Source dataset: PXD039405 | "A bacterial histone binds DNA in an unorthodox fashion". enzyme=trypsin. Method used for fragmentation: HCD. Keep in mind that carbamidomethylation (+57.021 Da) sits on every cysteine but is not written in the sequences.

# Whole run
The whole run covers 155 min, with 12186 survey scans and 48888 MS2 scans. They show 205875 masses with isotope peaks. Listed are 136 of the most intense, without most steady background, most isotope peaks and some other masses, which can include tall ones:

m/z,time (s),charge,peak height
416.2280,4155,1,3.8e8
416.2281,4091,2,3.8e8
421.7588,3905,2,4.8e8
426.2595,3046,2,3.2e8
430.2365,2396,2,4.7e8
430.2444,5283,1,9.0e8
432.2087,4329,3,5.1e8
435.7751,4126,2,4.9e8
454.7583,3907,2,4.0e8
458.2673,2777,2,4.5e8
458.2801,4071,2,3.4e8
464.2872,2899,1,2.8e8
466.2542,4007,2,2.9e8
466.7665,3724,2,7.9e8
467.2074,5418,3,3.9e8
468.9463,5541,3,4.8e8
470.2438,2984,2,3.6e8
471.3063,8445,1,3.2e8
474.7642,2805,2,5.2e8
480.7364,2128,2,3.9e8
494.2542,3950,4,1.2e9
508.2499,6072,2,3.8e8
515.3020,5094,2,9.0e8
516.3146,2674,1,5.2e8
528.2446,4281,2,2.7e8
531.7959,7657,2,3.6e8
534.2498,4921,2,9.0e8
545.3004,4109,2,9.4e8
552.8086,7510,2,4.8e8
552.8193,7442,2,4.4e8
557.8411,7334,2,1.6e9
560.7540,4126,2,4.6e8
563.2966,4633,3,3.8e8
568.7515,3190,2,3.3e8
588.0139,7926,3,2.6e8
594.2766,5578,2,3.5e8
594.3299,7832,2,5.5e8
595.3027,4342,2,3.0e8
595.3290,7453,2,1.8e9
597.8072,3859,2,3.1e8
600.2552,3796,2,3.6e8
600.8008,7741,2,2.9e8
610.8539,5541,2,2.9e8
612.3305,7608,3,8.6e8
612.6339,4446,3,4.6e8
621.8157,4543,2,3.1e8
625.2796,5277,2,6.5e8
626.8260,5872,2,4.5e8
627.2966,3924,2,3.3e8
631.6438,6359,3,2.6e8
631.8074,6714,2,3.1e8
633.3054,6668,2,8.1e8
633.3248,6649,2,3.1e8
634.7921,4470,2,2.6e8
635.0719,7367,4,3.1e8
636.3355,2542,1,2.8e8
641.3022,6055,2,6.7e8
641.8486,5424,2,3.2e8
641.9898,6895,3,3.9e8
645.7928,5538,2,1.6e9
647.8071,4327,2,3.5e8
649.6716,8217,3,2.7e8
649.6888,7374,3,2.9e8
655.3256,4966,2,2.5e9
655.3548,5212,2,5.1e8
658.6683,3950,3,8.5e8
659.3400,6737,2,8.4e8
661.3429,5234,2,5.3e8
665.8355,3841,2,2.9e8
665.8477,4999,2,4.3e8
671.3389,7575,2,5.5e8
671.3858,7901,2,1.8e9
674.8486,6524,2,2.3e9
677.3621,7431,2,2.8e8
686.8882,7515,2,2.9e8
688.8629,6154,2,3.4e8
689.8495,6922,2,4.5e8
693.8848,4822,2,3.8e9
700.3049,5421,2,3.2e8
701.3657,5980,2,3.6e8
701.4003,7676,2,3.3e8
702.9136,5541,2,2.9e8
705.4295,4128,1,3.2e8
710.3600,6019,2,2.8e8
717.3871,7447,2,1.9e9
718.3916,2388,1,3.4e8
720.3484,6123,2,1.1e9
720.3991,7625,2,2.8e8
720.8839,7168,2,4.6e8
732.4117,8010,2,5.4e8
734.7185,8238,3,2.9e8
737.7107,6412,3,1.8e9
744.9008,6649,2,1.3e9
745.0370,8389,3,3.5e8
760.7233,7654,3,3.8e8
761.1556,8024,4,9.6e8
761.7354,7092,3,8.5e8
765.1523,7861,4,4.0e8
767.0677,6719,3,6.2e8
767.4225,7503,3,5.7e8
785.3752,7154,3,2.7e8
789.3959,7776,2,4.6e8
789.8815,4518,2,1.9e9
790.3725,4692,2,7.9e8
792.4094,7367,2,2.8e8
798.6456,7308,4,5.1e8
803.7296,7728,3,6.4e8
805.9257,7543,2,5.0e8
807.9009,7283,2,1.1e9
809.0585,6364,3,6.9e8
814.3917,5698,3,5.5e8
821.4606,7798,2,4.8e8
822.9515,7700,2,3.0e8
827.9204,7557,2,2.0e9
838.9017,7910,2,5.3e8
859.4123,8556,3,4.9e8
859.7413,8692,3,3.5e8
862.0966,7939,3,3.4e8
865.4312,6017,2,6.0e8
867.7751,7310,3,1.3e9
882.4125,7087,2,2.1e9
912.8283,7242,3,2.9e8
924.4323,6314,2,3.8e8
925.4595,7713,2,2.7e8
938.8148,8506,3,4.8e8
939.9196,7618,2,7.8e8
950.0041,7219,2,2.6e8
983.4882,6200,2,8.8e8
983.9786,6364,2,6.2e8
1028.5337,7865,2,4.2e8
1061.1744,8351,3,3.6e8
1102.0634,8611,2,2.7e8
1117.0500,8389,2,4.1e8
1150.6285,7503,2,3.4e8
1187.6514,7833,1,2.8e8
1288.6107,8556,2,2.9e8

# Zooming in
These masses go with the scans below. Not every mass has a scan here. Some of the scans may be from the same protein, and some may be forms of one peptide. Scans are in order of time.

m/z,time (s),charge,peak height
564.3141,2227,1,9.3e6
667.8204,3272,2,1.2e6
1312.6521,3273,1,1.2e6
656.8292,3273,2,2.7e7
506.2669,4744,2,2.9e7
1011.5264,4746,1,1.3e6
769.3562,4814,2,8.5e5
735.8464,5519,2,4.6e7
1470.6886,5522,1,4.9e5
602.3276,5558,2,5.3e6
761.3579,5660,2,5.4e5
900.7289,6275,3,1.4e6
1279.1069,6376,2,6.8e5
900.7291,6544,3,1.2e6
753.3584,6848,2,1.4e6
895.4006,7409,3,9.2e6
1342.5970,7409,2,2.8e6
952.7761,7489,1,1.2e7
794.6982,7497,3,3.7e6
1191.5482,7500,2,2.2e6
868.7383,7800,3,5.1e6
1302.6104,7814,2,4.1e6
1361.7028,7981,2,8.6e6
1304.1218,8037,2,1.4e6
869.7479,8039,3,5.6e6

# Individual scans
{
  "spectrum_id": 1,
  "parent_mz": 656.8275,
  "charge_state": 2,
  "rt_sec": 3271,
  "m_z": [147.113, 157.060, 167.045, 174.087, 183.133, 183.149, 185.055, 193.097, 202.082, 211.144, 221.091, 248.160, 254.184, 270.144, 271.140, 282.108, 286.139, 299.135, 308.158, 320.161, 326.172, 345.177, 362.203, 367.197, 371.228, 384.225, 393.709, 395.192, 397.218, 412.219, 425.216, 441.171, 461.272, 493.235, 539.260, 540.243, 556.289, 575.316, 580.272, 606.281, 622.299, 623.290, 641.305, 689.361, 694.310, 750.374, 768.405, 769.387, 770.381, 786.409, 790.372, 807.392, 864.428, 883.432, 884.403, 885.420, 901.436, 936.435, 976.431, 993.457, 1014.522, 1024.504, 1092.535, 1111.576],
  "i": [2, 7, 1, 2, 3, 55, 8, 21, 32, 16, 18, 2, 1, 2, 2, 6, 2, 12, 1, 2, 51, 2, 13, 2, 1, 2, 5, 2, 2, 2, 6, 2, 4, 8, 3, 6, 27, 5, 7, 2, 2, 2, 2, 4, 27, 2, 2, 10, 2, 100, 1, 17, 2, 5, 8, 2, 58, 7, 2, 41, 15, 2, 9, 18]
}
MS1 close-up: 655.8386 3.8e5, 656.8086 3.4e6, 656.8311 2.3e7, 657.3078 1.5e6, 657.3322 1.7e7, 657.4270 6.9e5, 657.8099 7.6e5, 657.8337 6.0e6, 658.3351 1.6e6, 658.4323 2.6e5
Best hit: SNPIDPNNVNTK
Chance of being right: 99%
Peaks accounted for: 147.113 = y1, 174.087 = a2, 183.149 = PI-28 internal, 185.055 = b2-17, 202.082 = b2, 211.144 = PI internal, 248.160 = y2, 271.140 = a3, 282.108 = b3-17, 299.135 = b3, 326.172 = PID internal, 362.203 = y3, 384.225 = a4, 393.709 = y7^2, 395.192 = b4-17, 412.219 = b4, 425.216 = PNNV internal, 441.171 = DPNN internal, 461.272 = y4, 539.260 = PNNVN internal, 556.289 = y10^2, 575.316 = y5, 689.361 = y6, 768.405 = y7-18, 769.387 = y7-17, 786.409 = y7, 883.432 = y8-18, 884.403 = y8-17, 901.436 = y8, 1014.522 = y9, 1111.576 = y10
Likely interfering peptide: GYVGEINSGSSSR (2+), giving 221.091 = b2, 320.161 = b3, 493.235 = y5, 580.272 = y6, 694.310 = y7, 807.392 = y8, 936.435 = y9, 993.457 = y10

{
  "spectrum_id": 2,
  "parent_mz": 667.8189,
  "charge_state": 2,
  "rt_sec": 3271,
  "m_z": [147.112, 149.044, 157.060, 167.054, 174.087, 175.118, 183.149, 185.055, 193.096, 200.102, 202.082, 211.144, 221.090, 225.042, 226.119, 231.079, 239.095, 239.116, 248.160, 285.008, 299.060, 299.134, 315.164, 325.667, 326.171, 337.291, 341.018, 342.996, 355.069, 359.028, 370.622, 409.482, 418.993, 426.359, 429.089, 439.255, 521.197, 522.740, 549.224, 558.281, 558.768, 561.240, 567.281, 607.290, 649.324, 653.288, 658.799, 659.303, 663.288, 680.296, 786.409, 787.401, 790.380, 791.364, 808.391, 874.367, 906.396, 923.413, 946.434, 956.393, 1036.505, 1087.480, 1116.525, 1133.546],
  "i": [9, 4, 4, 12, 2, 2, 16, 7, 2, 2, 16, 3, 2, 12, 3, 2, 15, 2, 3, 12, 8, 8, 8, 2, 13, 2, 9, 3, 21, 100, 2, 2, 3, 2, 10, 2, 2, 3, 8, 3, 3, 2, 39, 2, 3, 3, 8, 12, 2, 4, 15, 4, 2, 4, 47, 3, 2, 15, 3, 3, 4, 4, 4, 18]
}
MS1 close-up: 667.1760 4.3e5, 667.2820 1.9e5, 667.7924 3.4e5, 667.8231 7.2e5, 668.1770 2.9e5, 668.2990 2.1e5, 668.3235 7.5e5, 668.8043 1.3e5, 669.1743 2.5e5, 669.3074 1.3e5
Against scan 1, this peptide measures about 21.98 Da heavier. Recurring here: that scan's b2, b3, y1, y2 and y7. Shifted by that mass, divided by the ion's charge: scan 1's y8 to 923.413, y9 to 1036.505, y10 to 1133.546, y10^2 to 567.281.
Best hit: SNPIDPNNVNTK plus a sodium ion in place of a proton (+21.982 Da), site not determined
Chance of being right: 90%
Peaks accounted for: 147.112 = y1, 174.087 = a2, 185.055 = b2-17, 202.082 = b2, 248.160 = y2, 299.134 = b3, 315.164 = VNT internal, 549.224 = b5, 558.281 = y5-17, 558.768 = y10-17^2, 567.281 = y10^2, 659.303 = prec-17^2, 786.409 = y7, 874.367 = b8, 906.396 = y8-17, 923.413 = y8, 956.393 = b9-17, 1036.505 = y9, 1087.480 = b10, 1116.525 = y10-17, 1133.546 = y10

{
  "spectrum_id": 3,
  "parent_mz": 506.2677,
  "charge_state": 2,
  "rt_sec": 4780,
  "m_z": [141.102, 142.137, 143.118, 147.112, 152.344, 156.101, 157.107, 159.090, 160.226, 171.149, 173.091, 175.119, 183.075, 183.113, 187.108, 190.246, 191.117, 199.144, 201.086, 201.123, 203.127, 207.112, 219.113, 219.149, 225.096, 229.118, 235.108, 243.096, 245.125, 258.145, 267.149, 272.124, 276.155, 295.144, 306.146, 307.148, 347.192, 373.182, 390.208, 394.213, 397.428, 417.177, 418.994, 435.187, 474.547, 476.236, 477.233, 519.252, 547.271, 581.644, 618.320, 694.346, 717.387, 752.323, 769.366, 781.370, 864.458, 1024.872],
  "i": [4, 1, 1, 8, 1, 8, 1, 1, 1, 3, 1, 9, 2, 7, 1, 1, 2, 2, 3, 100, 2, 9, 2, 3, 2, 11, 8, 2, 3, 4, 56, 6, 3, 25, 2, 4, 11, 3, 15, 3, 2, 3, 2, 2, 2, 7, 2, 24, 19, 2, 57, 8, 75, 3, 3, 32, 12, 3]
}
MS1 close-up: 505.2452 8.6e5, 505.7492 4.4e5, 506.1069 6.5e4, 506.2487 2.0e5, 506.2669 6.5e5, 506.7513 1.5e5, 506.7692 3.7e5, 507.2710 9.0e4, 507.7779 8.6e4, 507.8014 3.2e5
Best hit: FFVVEQSR
Chance of being right: 99%
Peaks accounted for: 157.107 = y1-18, 171.149 = VV-28 internal, 175.119 = y1, 199.144 = VV internal, 245.125 = y2-17, 267.149 = a2, 295.144 = b2, 373.182 = y3-17, 390.208 = y3, 394.213 = b3, 519.252 = y4, 618.320 = y5, 717.387 = y6, 864.458 = y7
Likely interfering peptide: DISFAEAEK (2+), giving 147.112 = y1, 229.118 = b2, 276.155 = y2, 347.192 = y3, 476.236 = y4, 547.271 = y5, 781.370 = y7

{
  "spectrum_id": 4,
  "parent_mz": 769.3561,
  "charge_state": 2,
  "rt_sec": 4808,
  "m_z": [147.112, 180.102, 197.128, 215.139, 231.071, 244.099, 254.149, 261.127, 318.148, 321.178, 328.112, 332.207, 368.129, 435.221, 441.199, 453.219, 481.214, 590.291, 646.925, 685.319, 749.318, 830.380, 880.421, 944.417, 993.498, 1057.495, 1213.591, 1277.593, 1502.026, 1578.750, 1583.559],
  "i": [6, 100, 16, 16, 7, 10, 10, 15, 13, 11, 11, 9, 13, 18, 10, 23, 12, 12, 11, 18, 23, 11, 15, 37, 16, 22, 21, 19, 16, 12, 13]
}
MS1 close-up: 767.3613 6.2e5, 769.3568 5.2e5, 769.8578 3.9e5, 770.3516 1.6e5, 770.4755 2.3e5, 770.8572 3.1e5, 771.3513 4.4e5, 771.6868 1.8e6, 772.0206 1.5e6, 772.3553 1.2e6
Best hit: LM(ox)GYINM(ox)TFNSSK
Chance of being right: 99%
Peaks accounted for: 147.112 = y1, 197.128 = b2-64, 254.149 = b3-64, 261.127 = b2, 318.148 = b3, 321.178 = y3, 368.129 = M(ox)GY internal, 435.221 = y4, 453.219 = a4, 481.214 = b4, 830.380 = y7, 880.421 = y8-64, 944.417 = y8, 993.498 = y9-64, 1057.495 = y9, 1213.591 = y11-64, 1277.593 = y11

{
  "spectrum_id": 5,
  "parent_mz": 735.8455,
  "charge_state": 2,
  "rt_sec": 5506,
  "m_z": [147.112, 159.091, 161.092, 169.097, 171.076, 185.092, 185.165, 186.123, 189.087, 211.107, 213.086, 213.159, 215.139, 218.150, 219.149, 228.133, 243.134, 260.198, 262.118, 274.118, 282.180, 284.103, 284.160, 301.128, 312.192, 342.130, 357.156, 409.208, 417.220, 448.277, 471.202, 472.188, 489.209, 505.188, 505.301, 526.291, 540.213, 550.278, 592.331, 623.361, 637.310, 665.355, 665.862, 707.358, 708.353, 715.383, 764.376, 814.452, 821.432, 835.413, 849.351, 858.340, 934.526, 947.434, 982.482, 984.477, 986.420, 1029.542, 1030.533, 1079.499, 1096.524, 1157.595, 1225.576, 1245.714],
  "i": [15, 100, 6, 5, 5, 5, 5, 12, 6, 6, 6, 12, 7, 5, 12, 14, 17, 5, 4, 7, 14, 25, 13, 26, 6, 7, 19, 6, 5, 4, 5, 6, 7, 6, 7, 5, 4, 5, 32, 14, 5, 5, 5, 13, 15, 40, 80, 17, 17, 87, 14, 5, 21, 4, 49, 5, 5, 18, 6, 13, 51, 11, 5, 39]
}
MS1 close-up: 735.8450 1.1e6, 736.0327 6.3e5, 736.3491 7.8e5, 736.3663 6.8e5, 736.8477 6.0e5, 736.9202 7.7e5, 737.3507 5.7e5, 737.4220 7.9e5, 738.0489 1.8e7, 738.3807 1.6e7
Best hit: TSWNFAGDSGSTIK
Chance of being right: 99%
Peaks accounted for: 147.112 = y1, 159.091 = imm. W, 161.092 = a2, 171.076 = b2-18, 189.087 = b2, 215.139 = TI internal, 260.198 = y2, 262.118 = NF internal, 274.118 = SW internal, 301.128 = WN internal, 357.156 = b3-18, 409.208 = y9-18^2, 448.277 = y4, 471.202 = b4-18, 472.188 = b4-17, 489.209 = b4, 505.301 = y5, 592.331 = y6, 707.358 = y7, 764.376 = y8, 835.413 = y9, 982.482 = y10, 1079.499 = y11-17, 1096.524 = y11
Likely interfering peptide: LETTVPDEYQGSAVGQINQR (3+), giving 243.134 = b2, 417.220 = y3, 715.383 = y6, 814.452 = y7, 1029.542 = y10, 1157.595 = y11

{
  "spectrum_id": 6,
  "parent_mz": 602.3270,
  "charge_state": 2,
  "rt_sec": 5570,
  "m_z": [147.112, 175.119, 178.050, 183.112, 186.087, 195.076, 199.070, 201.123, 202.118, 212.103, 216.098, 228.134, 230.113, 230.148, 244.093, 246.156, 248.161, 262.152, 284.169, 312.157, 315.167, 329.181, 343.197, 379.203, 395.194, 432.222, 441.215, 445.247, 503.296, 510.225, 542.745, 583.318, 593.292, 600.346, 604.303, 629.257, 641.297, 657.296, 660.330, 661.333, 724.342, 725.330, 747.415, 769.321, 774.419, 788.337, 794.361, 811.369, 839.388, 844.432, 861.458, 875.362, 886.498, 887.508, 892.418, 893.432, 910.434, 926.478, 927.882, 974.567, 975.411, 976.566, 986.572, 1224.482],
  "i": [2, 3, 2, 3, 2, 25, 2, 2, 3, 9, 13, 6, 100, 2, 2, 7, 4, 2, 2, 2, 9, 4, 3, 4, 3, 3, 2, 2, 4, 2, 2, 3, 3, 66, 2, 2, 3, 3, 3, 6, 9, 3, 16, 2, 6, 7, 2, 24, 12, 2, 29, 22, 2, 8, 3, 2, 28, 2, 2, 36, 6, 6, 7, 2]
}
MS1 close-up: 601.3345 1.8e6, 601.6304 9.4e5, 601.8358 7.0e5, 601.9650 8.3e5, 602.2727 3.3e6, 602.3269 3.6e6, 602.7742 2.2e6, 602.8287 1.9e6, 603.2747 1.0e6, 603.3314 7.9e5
Best hit: TQLNFPGAISR
Chance of being right: 99%
Peaks accounted for: 175.119 = y1, 183.112 = IS-18 internal, 201.123 = IS internal, 202.118 = a2, 212.103 = b2-18, 228.134 = LN internal, 230.113 = b2, 262.152 = y2, 343.197 = b3, 503.296 = y5, 583.318 = y6-17, 600.346 = y6, 604.303 = b5, 747.415 = y7, 844.432 = y8-17, 861.458 = y8
Likely interfering peptide: TQVSMFDM(ox)TK (2+), giving 147.112 = y1, 248.161 = y2, 329.181 = b3, 395.194 = y3, 510.225 = y4, 657.296 = y5, 788.337 = y6, 875.362 = y7

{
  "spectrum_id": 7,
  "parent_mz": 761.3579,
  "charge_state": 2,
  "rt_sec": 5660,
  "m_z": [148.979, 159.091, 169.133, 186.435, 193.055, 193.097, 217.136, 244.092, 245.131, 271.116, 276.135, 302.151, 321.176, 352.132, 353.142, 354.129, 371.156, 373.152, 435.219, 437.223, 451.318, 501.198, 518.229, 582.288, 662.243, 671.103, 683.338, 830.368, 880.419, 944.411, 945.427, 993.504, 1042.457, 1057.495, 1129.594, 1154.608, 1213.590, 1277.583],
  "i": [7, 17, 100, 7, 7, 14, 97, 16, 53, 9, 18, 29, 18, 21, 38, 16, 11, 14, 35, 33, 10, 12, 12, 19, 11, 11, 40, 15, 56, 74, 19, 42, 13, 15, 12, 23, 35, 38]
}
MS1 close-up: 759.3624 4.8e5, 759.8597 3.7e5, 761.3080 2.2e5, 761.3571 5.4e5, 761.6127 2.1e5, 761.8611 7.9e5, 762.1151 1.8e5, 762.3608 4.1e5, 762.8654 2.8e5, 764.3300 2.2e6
Relative to scan 4, this peptide measures about 16.00 Da lighter. Shared peaks include that scan's y3, y4, y7, y8, y9 and y11. Shifted by that mass: scan 4's b2 to 245.131, b3 to 302.151.
Best hit: LMGYINM(ox)TFNSSK
Chance of being right: 99%
Peaks accounted for: 217.136 = a2, 245.131 = b2, 302.151 = b3, 321.176 = y3, 352.132 = MGY internal, 435.219 = y4, 582.288 = y5, 683.338 = y6, 830.368 = y7, 880.419 = y8-64, 944.411 = y8, 993.504 = y9-64, 1057.495 = y9, 1213.590 = y11-64, 1277.583 = y11

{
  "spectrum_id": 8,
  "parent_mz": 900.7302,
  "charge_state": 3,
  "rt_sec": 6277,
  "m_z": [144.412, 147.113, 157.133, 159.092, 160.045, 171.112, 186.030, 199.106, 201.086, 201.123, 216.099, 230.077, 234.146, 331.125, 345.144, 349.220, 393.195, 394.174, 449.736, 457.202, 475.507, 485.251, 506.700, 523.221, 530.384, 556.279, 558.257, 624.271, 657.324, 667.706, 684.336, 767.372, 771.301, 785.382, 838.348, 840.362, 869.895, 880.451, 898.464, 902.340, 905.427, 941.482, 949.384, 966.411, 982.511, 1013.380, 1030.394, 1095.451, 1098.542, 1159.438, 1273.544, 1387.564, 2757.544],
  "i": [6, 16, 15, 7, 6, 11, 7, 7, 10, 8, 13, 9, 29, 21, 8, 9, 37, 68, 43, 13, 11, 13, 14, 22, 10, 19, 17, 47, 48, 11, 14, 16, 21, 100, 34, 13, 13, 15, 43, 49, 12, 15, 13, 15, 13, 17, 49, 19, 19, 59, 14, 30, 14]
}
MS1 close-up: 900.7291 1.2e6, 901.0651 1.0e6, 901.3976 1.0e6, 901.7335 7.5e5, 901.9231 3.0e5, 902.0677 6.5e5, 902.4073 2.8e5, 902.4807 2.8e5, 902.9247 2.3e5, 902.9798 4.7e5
Best hit: TPSGGSAVQLAETNDLEQMM(ox)TECSK
Chance of being right: 98%
Peaks accounted for: 147.113 = y1, 171.112 = a2, 199.106 = b2, 201.086 = AE internal, 216.099 = TN internal, 230.077 = ND internal, 234.146 = y2, 331.125 = TND internal, 394.174 = y3, 457.202 = PSGGSA internal, 506.700 = y8-18^2, 523.221 = y4, 558.257 = b7, 624.271 = y5, 657.324 = b8, 767.372 = b9-18, 771.301 = y6, 785.382 = b9, 838.348 = y7-64, 880.451 = b10-18, 898.464 = b10, 902.340 = y7, 949.384 = y16-18^2, 1013.380 = y8-17, 1030.394 = y8, 1095.451 = y9-64, 1098.542 = b12, 1159.438 = y9, 1387.564 = y11

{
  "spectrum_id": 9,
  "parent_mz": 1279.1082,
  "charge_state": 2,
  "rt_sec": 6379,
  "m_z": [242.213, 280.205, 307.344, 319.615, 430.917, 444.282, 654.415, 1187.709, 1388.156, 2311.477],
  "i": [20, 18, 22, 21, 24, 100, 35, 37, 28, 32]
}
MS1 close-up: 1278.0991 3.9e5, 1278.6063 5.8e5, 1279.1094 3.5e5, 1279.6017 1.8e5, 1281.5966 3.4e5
Best hit: SFSGADCNATNNEPIWHPIPSIK isolated at M+2
Chance of being right: 60%
Peaks accounted for: 444.282 = y4, 654.415 = y6, 1187.709 = y10

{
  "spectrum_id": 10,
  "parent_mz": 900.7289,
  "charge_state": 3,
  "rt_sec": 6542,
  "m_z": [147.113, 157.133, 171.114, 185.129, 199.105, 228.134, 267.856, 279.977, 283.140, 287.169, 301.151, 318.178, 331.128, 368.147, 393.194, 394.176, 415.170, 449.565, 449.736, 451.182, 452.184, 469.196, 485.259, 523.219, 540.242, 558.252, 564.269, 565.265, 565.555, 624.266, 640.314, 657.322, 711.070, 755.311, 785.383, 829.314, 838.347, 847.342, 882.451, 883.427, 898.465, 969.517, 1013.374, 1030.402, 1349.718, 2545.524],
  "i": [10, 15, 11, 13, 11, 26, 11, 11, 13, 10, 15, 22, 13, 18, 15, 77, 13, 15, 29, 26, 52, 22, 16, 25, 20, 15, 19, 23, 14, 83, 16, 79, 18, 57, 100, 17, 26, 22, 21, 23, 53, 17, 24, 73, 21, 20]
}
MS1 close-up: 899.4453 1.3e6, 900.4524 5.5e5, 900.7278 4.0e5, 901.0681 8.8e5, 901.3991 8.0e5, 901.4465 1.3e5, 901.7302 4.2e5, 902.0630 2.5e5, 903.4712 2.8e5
Same precursor as scan 8, but 4 min later. A modification may sit on another residue here, which would move the fragments between the two sites. The peaks in common include scan 8's b8, b9, b10, y1, y3, y4, y5 and y8.
Best hit: TPSGGSAVQLAETNDLEQM(ox)MTECSK
Chance of being right: 95%
Peaks accounted for: 147.113 = y1, 157.133 = LA-28 internal, 171.114 = a2, 185.129 = LA internal, 199.105 = b2, 228.134 = VQ internal, 331.128 = TND internal, 394.176 = y3, 523.219 = y4, 540.242 = b7-18, 558.252 = b7, 624.266 = y5, 657.322 = b8, 755.311 = y6, 785.383 = b9, 838.347 = y7-64, 898.465 = b10, 1013.374 = y8-17, 1030.402 = y8

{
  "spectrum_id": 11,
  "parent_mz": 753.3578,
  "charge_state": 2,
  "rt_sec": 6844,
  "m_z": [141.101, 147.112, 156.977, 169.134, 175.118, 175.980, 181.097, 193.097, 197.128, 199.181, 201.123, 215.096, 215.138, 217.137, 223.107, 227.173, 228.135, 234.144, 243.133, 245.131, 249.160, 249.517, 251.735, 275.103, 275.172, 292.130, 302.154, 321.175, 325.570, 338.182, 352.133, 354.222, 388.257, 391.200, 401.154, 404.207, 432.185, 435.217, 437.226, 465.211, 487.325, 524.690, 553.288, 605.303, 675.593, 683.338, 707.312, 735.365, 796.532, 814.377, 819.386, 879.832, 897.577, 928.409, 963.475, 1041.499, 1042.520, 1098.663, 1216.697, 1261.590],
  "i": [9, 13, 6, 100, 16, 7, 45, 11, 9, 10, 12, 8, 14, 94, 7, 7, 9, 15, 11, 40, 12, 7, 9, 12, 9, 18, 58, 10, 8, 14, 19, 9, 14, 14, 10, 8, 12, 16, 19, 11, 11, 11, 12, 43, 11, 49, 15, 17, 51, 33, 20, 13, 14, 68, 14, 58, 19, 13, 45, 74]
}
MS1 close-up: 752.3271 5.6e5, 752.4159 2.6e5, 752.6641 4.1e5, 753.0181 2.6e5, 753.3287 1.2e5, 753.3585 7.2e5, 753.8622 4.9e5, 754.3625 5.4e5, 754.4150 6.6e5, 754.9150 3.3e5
Against scan 7, this peptide measures about 16.00 Da lighter. The peaks in common include scan 7's b2, b3, y3, y4 and y6. Shifted by that mass: that scan's y7 to 814.377, y8 to 928.409, y9 to 1041.499, y11 to 1261.590.
Best hit: LMGYINMTFNSSK
Chance of being right: 99%
Peaks accounted for: 147.112 = y1, 217.137 = a2, 228.135 = IN internal, 234.144 = y2, 245.131 = b2, 302.154 = b3, 321.175 = y3, 352.133 = MGY internal, 435.217 = y4, 465.211 = b4, 683.338 = y6, 814.377 = y7, 928.409 = y8, 1041.499 = y9, 1261.590 = y11

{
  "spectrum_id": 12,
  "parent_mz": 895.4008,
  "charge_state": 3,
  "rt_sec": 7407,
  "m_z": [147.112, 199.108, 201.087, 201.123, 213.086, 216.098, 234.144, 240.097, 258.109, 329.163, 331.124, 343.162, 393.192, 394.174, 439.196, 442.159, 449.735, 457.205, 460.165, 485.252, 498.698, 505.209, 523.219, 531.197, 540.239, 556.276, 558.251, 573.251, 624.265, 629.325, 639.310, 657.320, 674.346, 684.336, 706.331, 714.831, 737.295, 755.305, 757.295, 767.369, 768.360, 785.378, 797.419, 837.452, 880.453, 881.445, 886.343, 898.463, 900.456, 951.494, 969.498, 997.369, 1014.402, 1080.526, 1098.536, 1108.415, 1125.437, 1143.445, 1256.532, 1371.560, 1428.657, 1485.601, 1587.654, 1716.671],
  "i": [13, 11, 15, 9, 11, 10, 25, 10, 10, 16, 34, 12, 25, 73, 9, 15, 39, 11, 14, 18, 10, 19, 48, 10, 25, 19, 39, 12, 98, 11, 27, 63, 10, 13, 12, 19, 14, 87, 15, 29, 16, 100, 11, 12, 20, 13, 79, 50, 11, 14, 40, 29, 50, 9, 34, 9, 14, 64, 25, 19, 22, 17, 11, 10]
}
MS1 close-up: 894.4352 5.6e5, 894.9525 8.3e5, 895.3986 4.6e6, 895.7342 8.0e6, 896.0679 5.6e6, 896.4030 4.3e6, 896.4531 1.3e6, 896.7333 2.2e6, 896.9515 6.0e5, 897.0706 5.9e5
Relative to scan 10, the neutral mass is about 15.98 Da lighter. The peaks in common include that scan's b8, b9, b10, y1, y3, y4, y5 and y6. Moved by the same mass: that scan's y8 to 1014.402.
Best hit: TPSGGSAVQLAETNDLEQMMTECSK
Chance of being right: 85%
Other candidates: PTSGGSAVQLAETNDLEQMMTECSK (15%)
Two adjacent residues could be the other way round.
Peaks accounted for (top candidate): 147.112 = y1, 199.108 = b2, 201.087 = AE internal, 216.098 = TN internal, 234.144 = y2, 240.097 = EQ-18 internal, 258.109 = EQ internal, 331.124 = TND internal, 343.162 = b4, 394.174 = y3, 457.205 = PSGGSA internal, 460.165 = ETND internal, 498.698 = y8-18^2, 505.209 = y4-18, 523.219 = y4, 540.239 = b7-18, 558.251 = b7, 624.265 = y5, 629.325 = a8, 639.310 = b8-18, 657.320 = b8, 737.295 = y6-18, 755.305 = y6, 767.369 = b9-18, 785.378 = b9, 880.453 = b10-18, 886.343 = y7, 898.463 = b10, 951.494 = b11-18, 969.498 = b11, 997.369 = y8-17, 1014.402 = y8, 1080.526 = b12-18, 1098.536 = b12, 1125.437 = y9-18, 1143.445 = y9, 1256.532 = y10, 1371.560 = y11, 1428.657 = b15, 1485.601 = y12

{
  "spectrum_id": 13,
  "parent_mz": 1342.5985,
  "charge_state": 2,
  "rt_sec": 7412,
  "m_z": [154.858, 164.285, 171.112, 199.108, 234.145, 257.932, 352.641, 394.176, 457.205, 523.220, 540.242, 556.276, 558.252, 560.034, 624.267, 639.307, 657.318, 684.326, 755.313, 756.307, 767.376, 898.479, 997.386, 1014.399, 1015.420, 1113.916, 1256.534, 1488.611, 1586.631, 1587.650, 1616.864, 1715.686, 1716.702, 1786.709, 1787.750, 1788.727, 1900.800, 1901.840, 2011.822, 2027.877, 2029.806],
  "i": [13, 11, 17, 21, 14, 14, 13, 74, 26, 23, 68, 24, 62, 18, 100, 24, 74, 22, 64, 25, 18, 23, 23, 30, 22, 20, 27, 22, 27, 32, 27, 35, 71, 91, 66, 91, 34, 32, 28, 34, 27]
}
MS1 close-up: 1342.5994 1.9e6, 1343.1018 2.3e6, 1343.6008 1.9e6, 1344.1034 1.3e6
The same neutral mass as scan 12, in a different charge state and at about the same time. The peaks in common include scan 12's b10, y2, y3, y4, y5, y6, y8 and y10.
Best hit: TPSGGSAVQLAETNDLEQMMTECSK
Chance of being right: 99%
Peaks accounted for: 171.112 = a2, 199.108 = b2, 234.145 = y2, 394.176 = y3, 457.205 = PSGGSA internal, 523.220 = y4, 540.242 = b7-18, 558.252 = b7, 624.267 = y5, 639.307 = b8-18, 657.318 = b8, 755.313 = y6, 767.376 = b9-18, 898.479 = b10, 997.386 = y8-17, 1014.399 = y8, 1256.534 = y10, 1586.631 = y13, 1715.686 = y14, 1786.709 = y15, 2027.877 = y17

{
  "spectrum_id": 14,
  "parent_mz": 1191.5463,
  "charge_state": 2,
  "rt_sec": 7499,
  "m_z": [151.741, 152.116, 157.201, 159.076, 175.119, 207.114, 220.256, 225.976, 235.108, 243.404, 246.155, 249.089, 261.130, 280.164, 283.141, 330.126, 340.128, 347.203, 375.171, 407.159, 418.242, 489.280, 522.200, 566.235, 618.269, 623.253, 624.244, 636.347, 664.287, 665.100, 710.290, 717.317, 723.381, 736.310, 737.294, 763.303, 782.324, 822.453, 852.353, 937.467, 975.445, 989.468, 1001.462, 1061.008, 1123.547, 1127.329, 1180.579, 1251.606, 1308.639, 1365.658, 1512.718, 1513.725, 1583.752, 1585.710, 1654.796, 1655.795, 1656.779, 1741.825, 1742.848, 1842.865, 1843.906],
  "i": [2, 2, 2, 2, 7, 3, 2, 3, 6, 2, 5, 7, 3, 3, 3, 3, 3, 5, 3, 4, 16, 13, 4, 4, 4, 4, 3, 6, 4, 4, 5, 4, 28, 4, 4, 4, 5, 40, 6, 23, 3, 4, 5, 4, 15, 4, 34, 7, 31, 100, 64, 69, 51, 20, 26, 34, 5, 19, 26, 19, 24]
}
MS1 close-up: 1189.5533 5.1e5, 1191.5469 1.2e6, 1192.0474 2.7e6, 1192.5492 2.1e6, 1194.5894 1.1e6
Best hit: AYGTM(ox)TSAAFGGAGWDVSFAATAR
Chance of being right: 99%
Peaks accounted for: 159.076 = GT internal, 175.119 = y1, 207.114 = a2, 235.108 = b2, 246.155 = y2, 249.089 = TM(ox) internal, 347.203 = y3, 375.171 = b4-18, 407.159 = GTM(ox)T internal, 418.242 = y4, 489.280 = y5, 522.200 = b5-18, 623.253 = b6-18, 636.347 = y6, 710.290 = b7-18, 723.381 = y7, 822.453 = y8, 852.353 = b9-18, 937.467 = y9, 1123.547 = y10, 1180.579 = y11, 1251.606 = y12, 1308.639 = y13, 1365.658 = y14, 1512.718 = y15, 1513.725 = y15 13C, 1583.752 = y16, 1654.796 = y17, 1655.795 = y17 13C, 1741.825 = y18, 1842.865 = y19

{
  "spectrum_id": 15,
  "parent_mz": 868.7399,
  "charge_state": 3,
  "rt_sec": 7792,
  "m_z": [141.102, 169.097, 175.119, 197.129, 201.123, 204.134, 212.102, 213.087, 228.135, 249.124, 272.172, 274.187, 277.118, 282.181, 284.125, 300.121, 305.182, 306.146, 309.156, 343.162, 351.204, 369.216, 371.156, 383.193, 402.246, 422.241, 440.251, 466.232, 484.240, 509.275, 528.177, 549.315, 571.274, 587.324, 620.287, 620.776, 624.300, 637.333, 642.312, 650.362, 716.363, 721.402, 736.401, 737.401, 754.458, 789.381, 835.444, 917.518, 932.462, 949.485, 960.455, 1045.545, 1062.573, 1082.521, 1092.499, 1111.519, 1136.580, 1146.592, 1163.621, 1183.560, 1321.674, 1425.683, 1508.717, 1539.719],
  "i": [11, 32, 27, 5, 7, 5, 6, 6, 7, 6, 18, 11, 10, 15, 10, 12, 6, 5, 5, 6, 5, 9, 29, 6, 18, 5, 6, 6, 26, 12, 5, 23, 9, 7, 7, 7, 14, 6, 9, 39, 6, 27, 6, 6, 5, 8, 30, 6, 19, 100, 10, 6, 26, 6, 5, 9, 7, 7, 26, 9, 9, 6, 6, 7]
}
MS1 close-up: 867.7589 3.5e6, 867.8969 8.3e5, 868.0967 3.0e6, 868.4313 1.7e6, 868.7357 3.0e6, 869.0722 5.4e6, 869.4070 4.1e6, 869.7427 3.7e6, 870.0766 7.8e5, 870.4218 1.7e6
Best hit: SDPALSAFEFDNM(ox)TINNATFQVR
Chance of being right: 99%
Peaks accounted for: 141.102 = PA-28 internal, 169.097 = PA internal, 175.119 = y1, 201.123 = LS internal, 213.087 = DP internal, 228.135 = IN internal, 249.124 = TF internal, 274.187 = y2, 277.118 = FE internal, 282.181 = PAL internal, 284.125 = DPA internal, 300.121 = b3, 306.146 = SAF internal, 343.162 = a4, 369.216 = PALS internal, 371.156 = b4, 402.246 = y3, 440.251 = PALSA internal, 466.232 = b5-18, 484.240 = b5, 549.315 = y4, 571.274 = b6, 587.324 = PALSAF internal, 624.300 = b7-18, 642.312 = b7, 650.362 = y5, 721.402 = y6, 789.381 = b8, 835.444 = y7, 932.462 = y8-17, 949.485 = y8, 1045.545 = y9-17, 1062.573 = y9, 1146.592 = y10-17, 1163.621 = y10, 1539.719 = y13

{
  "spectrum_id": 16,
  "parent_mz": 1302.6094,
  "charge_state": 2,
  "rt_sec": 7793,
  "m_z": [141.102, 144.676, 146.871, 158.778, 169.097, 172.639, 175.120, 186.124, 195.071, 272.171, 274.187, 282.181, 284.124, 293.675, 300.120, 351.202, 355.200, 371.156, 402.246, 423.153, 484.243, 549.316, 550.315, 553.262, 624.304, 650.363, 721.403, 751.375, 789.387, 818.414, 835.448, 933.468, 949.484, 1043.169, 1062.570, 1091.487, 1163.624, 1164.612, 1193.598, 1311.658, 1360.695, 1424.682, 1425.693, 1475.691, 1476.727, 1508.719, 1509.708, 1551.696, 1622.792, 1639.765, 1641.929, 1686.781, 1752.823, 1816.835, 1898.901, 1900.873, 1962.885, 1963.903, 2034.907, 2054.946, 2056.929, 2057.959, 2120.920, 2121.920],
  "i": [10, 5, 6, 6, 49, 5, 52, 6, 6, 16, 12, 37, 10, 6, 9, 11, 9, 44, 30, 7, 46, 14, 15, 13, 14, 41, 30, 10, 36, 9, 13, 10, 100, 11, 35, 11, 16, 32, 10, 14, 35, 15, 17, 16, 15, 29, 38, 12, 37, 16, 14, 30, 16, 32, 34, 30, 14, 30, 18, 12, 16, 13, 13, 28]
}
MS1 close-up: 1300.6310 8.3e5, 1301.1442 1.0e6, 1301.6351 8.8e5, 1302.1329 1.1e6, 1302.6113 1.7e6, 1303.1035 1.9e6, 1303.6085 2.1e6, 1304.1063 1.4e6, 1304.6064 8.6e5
The same neutral mass as scan 15, at another charge and at about the same time. The peaks in common include that scan's y3, y4, y5, y6, y7, y8, y9 and y10.
Best hit: SDPALSAFEFDNM(ox)TINNATFQVR
Chance of being right: 99%
Peaks accounted for: 141.102 = PA-28 internal, 169.097 = PA internal, 175.120 = y1, 274.187 = y2, 282.181 = PAL internal, 284.124 = DPA internal, 300.120 = b3, 371.156 = b4, 402.246 = y3, 484.243 = b5, 549.316 = y4, 553.262 = b6-18, 624.304 = b7-18, 650.363 = y5, 721.403 = y6, 789.387 = b8, 818.414 = y7-17, 835.448 = y7, 949.484 = y8, 1062.570 = y9, 1163.624 = y10, 1360.695 = y12-64, 1424.682 = y12, 1425.693 = y12 13C, 1622.792 = y14-64, 1686.781 = y14, 1898.901 = y16-64, 1962.885 = y16, 1963.903 = y16 13C

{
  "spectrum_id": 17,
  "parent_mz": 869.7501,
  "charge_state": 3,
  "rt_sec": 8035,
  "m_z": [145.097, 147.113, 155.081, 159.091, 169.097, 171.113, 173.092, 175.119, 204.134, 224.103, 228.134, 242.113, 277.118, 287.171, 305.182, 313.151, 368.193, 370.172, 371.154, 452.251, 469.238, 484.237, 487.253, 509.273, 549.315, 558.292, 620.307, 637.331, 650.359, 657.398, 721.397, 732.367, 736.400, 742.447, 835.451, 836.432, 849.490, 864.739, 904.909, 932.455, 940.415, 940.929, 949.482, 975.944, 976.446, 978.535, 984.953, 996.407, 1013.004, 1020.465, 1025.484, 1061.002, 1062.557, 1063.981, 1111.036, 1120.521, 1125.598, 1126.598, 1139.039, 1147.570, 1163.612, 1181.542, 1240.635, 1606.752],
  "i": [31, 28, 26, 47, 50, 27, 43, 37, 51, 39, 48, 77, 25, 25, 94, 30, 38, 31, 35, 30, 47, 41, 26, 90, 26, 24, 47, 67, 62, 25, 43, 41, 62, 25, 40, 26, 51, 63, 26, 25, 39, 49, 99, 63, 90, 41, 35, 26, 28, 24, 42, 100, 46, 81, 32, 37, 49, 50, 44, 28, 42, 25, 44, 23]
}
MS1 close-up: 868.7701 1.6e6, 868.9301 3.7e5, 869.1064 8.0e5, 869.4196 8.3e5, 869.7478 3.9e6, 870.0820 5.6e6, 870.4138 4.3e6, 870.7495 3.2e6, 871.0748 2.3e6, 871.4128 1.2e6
Best hit: SDPALSAFEFDNM(ox)TINNATFQVR isolated at M+3
Chance of being right: 85%
Peaks accounted for: 175.119 = y1, 371.154 = b4, 484.237 = b5, 549.315 = y4, 650.359 = y5, 721.397 = y6, 835.451 = y7, 932.455 = y8-17, 949.482 = y8, 1062.557 = y9, 1163.612 = y10

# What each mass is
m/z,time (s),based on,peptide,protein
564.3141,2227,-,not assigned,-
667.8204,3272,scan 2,SNPIDPNNVNTK with a sodium ion in place of a proton (+21.982 Da); the site is not settled,Uncharacterized protein (Q6ML11)
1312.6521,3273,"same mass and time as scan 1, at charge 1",SNPIDPNNVNTK,Uncharacterized protein (Q6ML11)
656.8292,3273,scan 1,SNPIDPNNVNTK,Uncharacterized protein (Q6ML11)
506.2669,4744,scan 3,FFVVEQSR,Uncharacterized protein (Q6ML11)
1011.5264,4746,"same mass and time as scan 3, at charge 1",FFVVEQSR,Uncharacterized protein (Q6ML11)
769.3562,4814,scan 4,LM(ox)GYINM(ox)TFNSSK,Uncharacterized protein (Q6ML11)
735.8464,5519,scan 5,TSWNFAGDSGSTIK,Uncharacterized protein (Q6ML11)
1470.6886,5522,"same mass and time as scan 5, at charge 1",TSWNFAGDSGSTIK,Uncharacterized protein (Q6ML11)
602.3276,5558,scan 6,TQLNFPGAISR,Uncharacterized protein (Q6ML11)
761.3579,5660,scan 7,LMGYINM(ox)TFNSSK,Uncharacterized protein (Q6ML11)
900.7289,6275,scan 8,TPSGGSAVQLAETNDLEQMM(ox)TECSK,Uncharacterized protein (Q6ML11)
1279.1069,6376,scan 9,SFSGADCNATNNEPIWHPIPSIK isolated at M+2 (uncertain),"Uncharacterized protein (Q6ML11), if the peptide is right"
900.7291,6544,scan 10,TPSGGSAVQLAETNDLEQM(ox)MTECSK,Uncharacterized protein (Q6ML11)
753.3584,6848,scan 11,LMGYINMTFNSSK,Uncharacterized protein (Q6ML11)
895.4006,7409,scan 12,TPSGGSAVQLAETNDLEQMMTECSK,Uncharacterized protein (Q6ML11)
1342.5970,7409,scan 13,TPSGGSAVQLAETNDLEQMMTECSK,Uncharacterized protein (Q6ML11)
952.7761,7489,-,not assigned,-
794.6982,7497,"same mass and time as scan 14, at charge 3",AYGTM(ox)TSAAFGGAGWDVSFAATAR,Uncharacterized protein (Q6ML11)
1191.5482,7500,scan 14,AYGTM(ox)TSAAFGGAGWDVSFAATAR,Uncharacterized protein (Q6ML11)
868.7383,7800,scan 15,SDPALSAFEFDNM(ox)TINNATFQVR,Uncharacterized protein (Q6ML11)
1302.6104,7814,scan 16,SDPALSAFEFDNM(ox)TINNATFQVR,Uncharacterized protein (Q6ML11)
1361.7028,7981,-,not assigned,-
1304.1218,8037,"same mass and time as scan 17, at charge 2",SDPALSAFEFDNM(ox)TINNATFQVR isolated at M+3,Uncharacterized protein (Q6ML11)
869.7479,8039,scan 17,SDPALSAFEFDNM(ox)TINNATFQVR isolated at M+3,Uncharacterized protein (Q6ML11)

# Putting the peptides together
- Scans 1, 2, 3, 4, 5, 6, 7, 8, 10, 11, 12, 13, 14, 15, 16 and 17: 8 peptides of Uncharacterized protein (Bd2212, Q6ML11). These scans cover residues 712-833 and 984-991 of its 995 residues. Scan 9 may belong here too.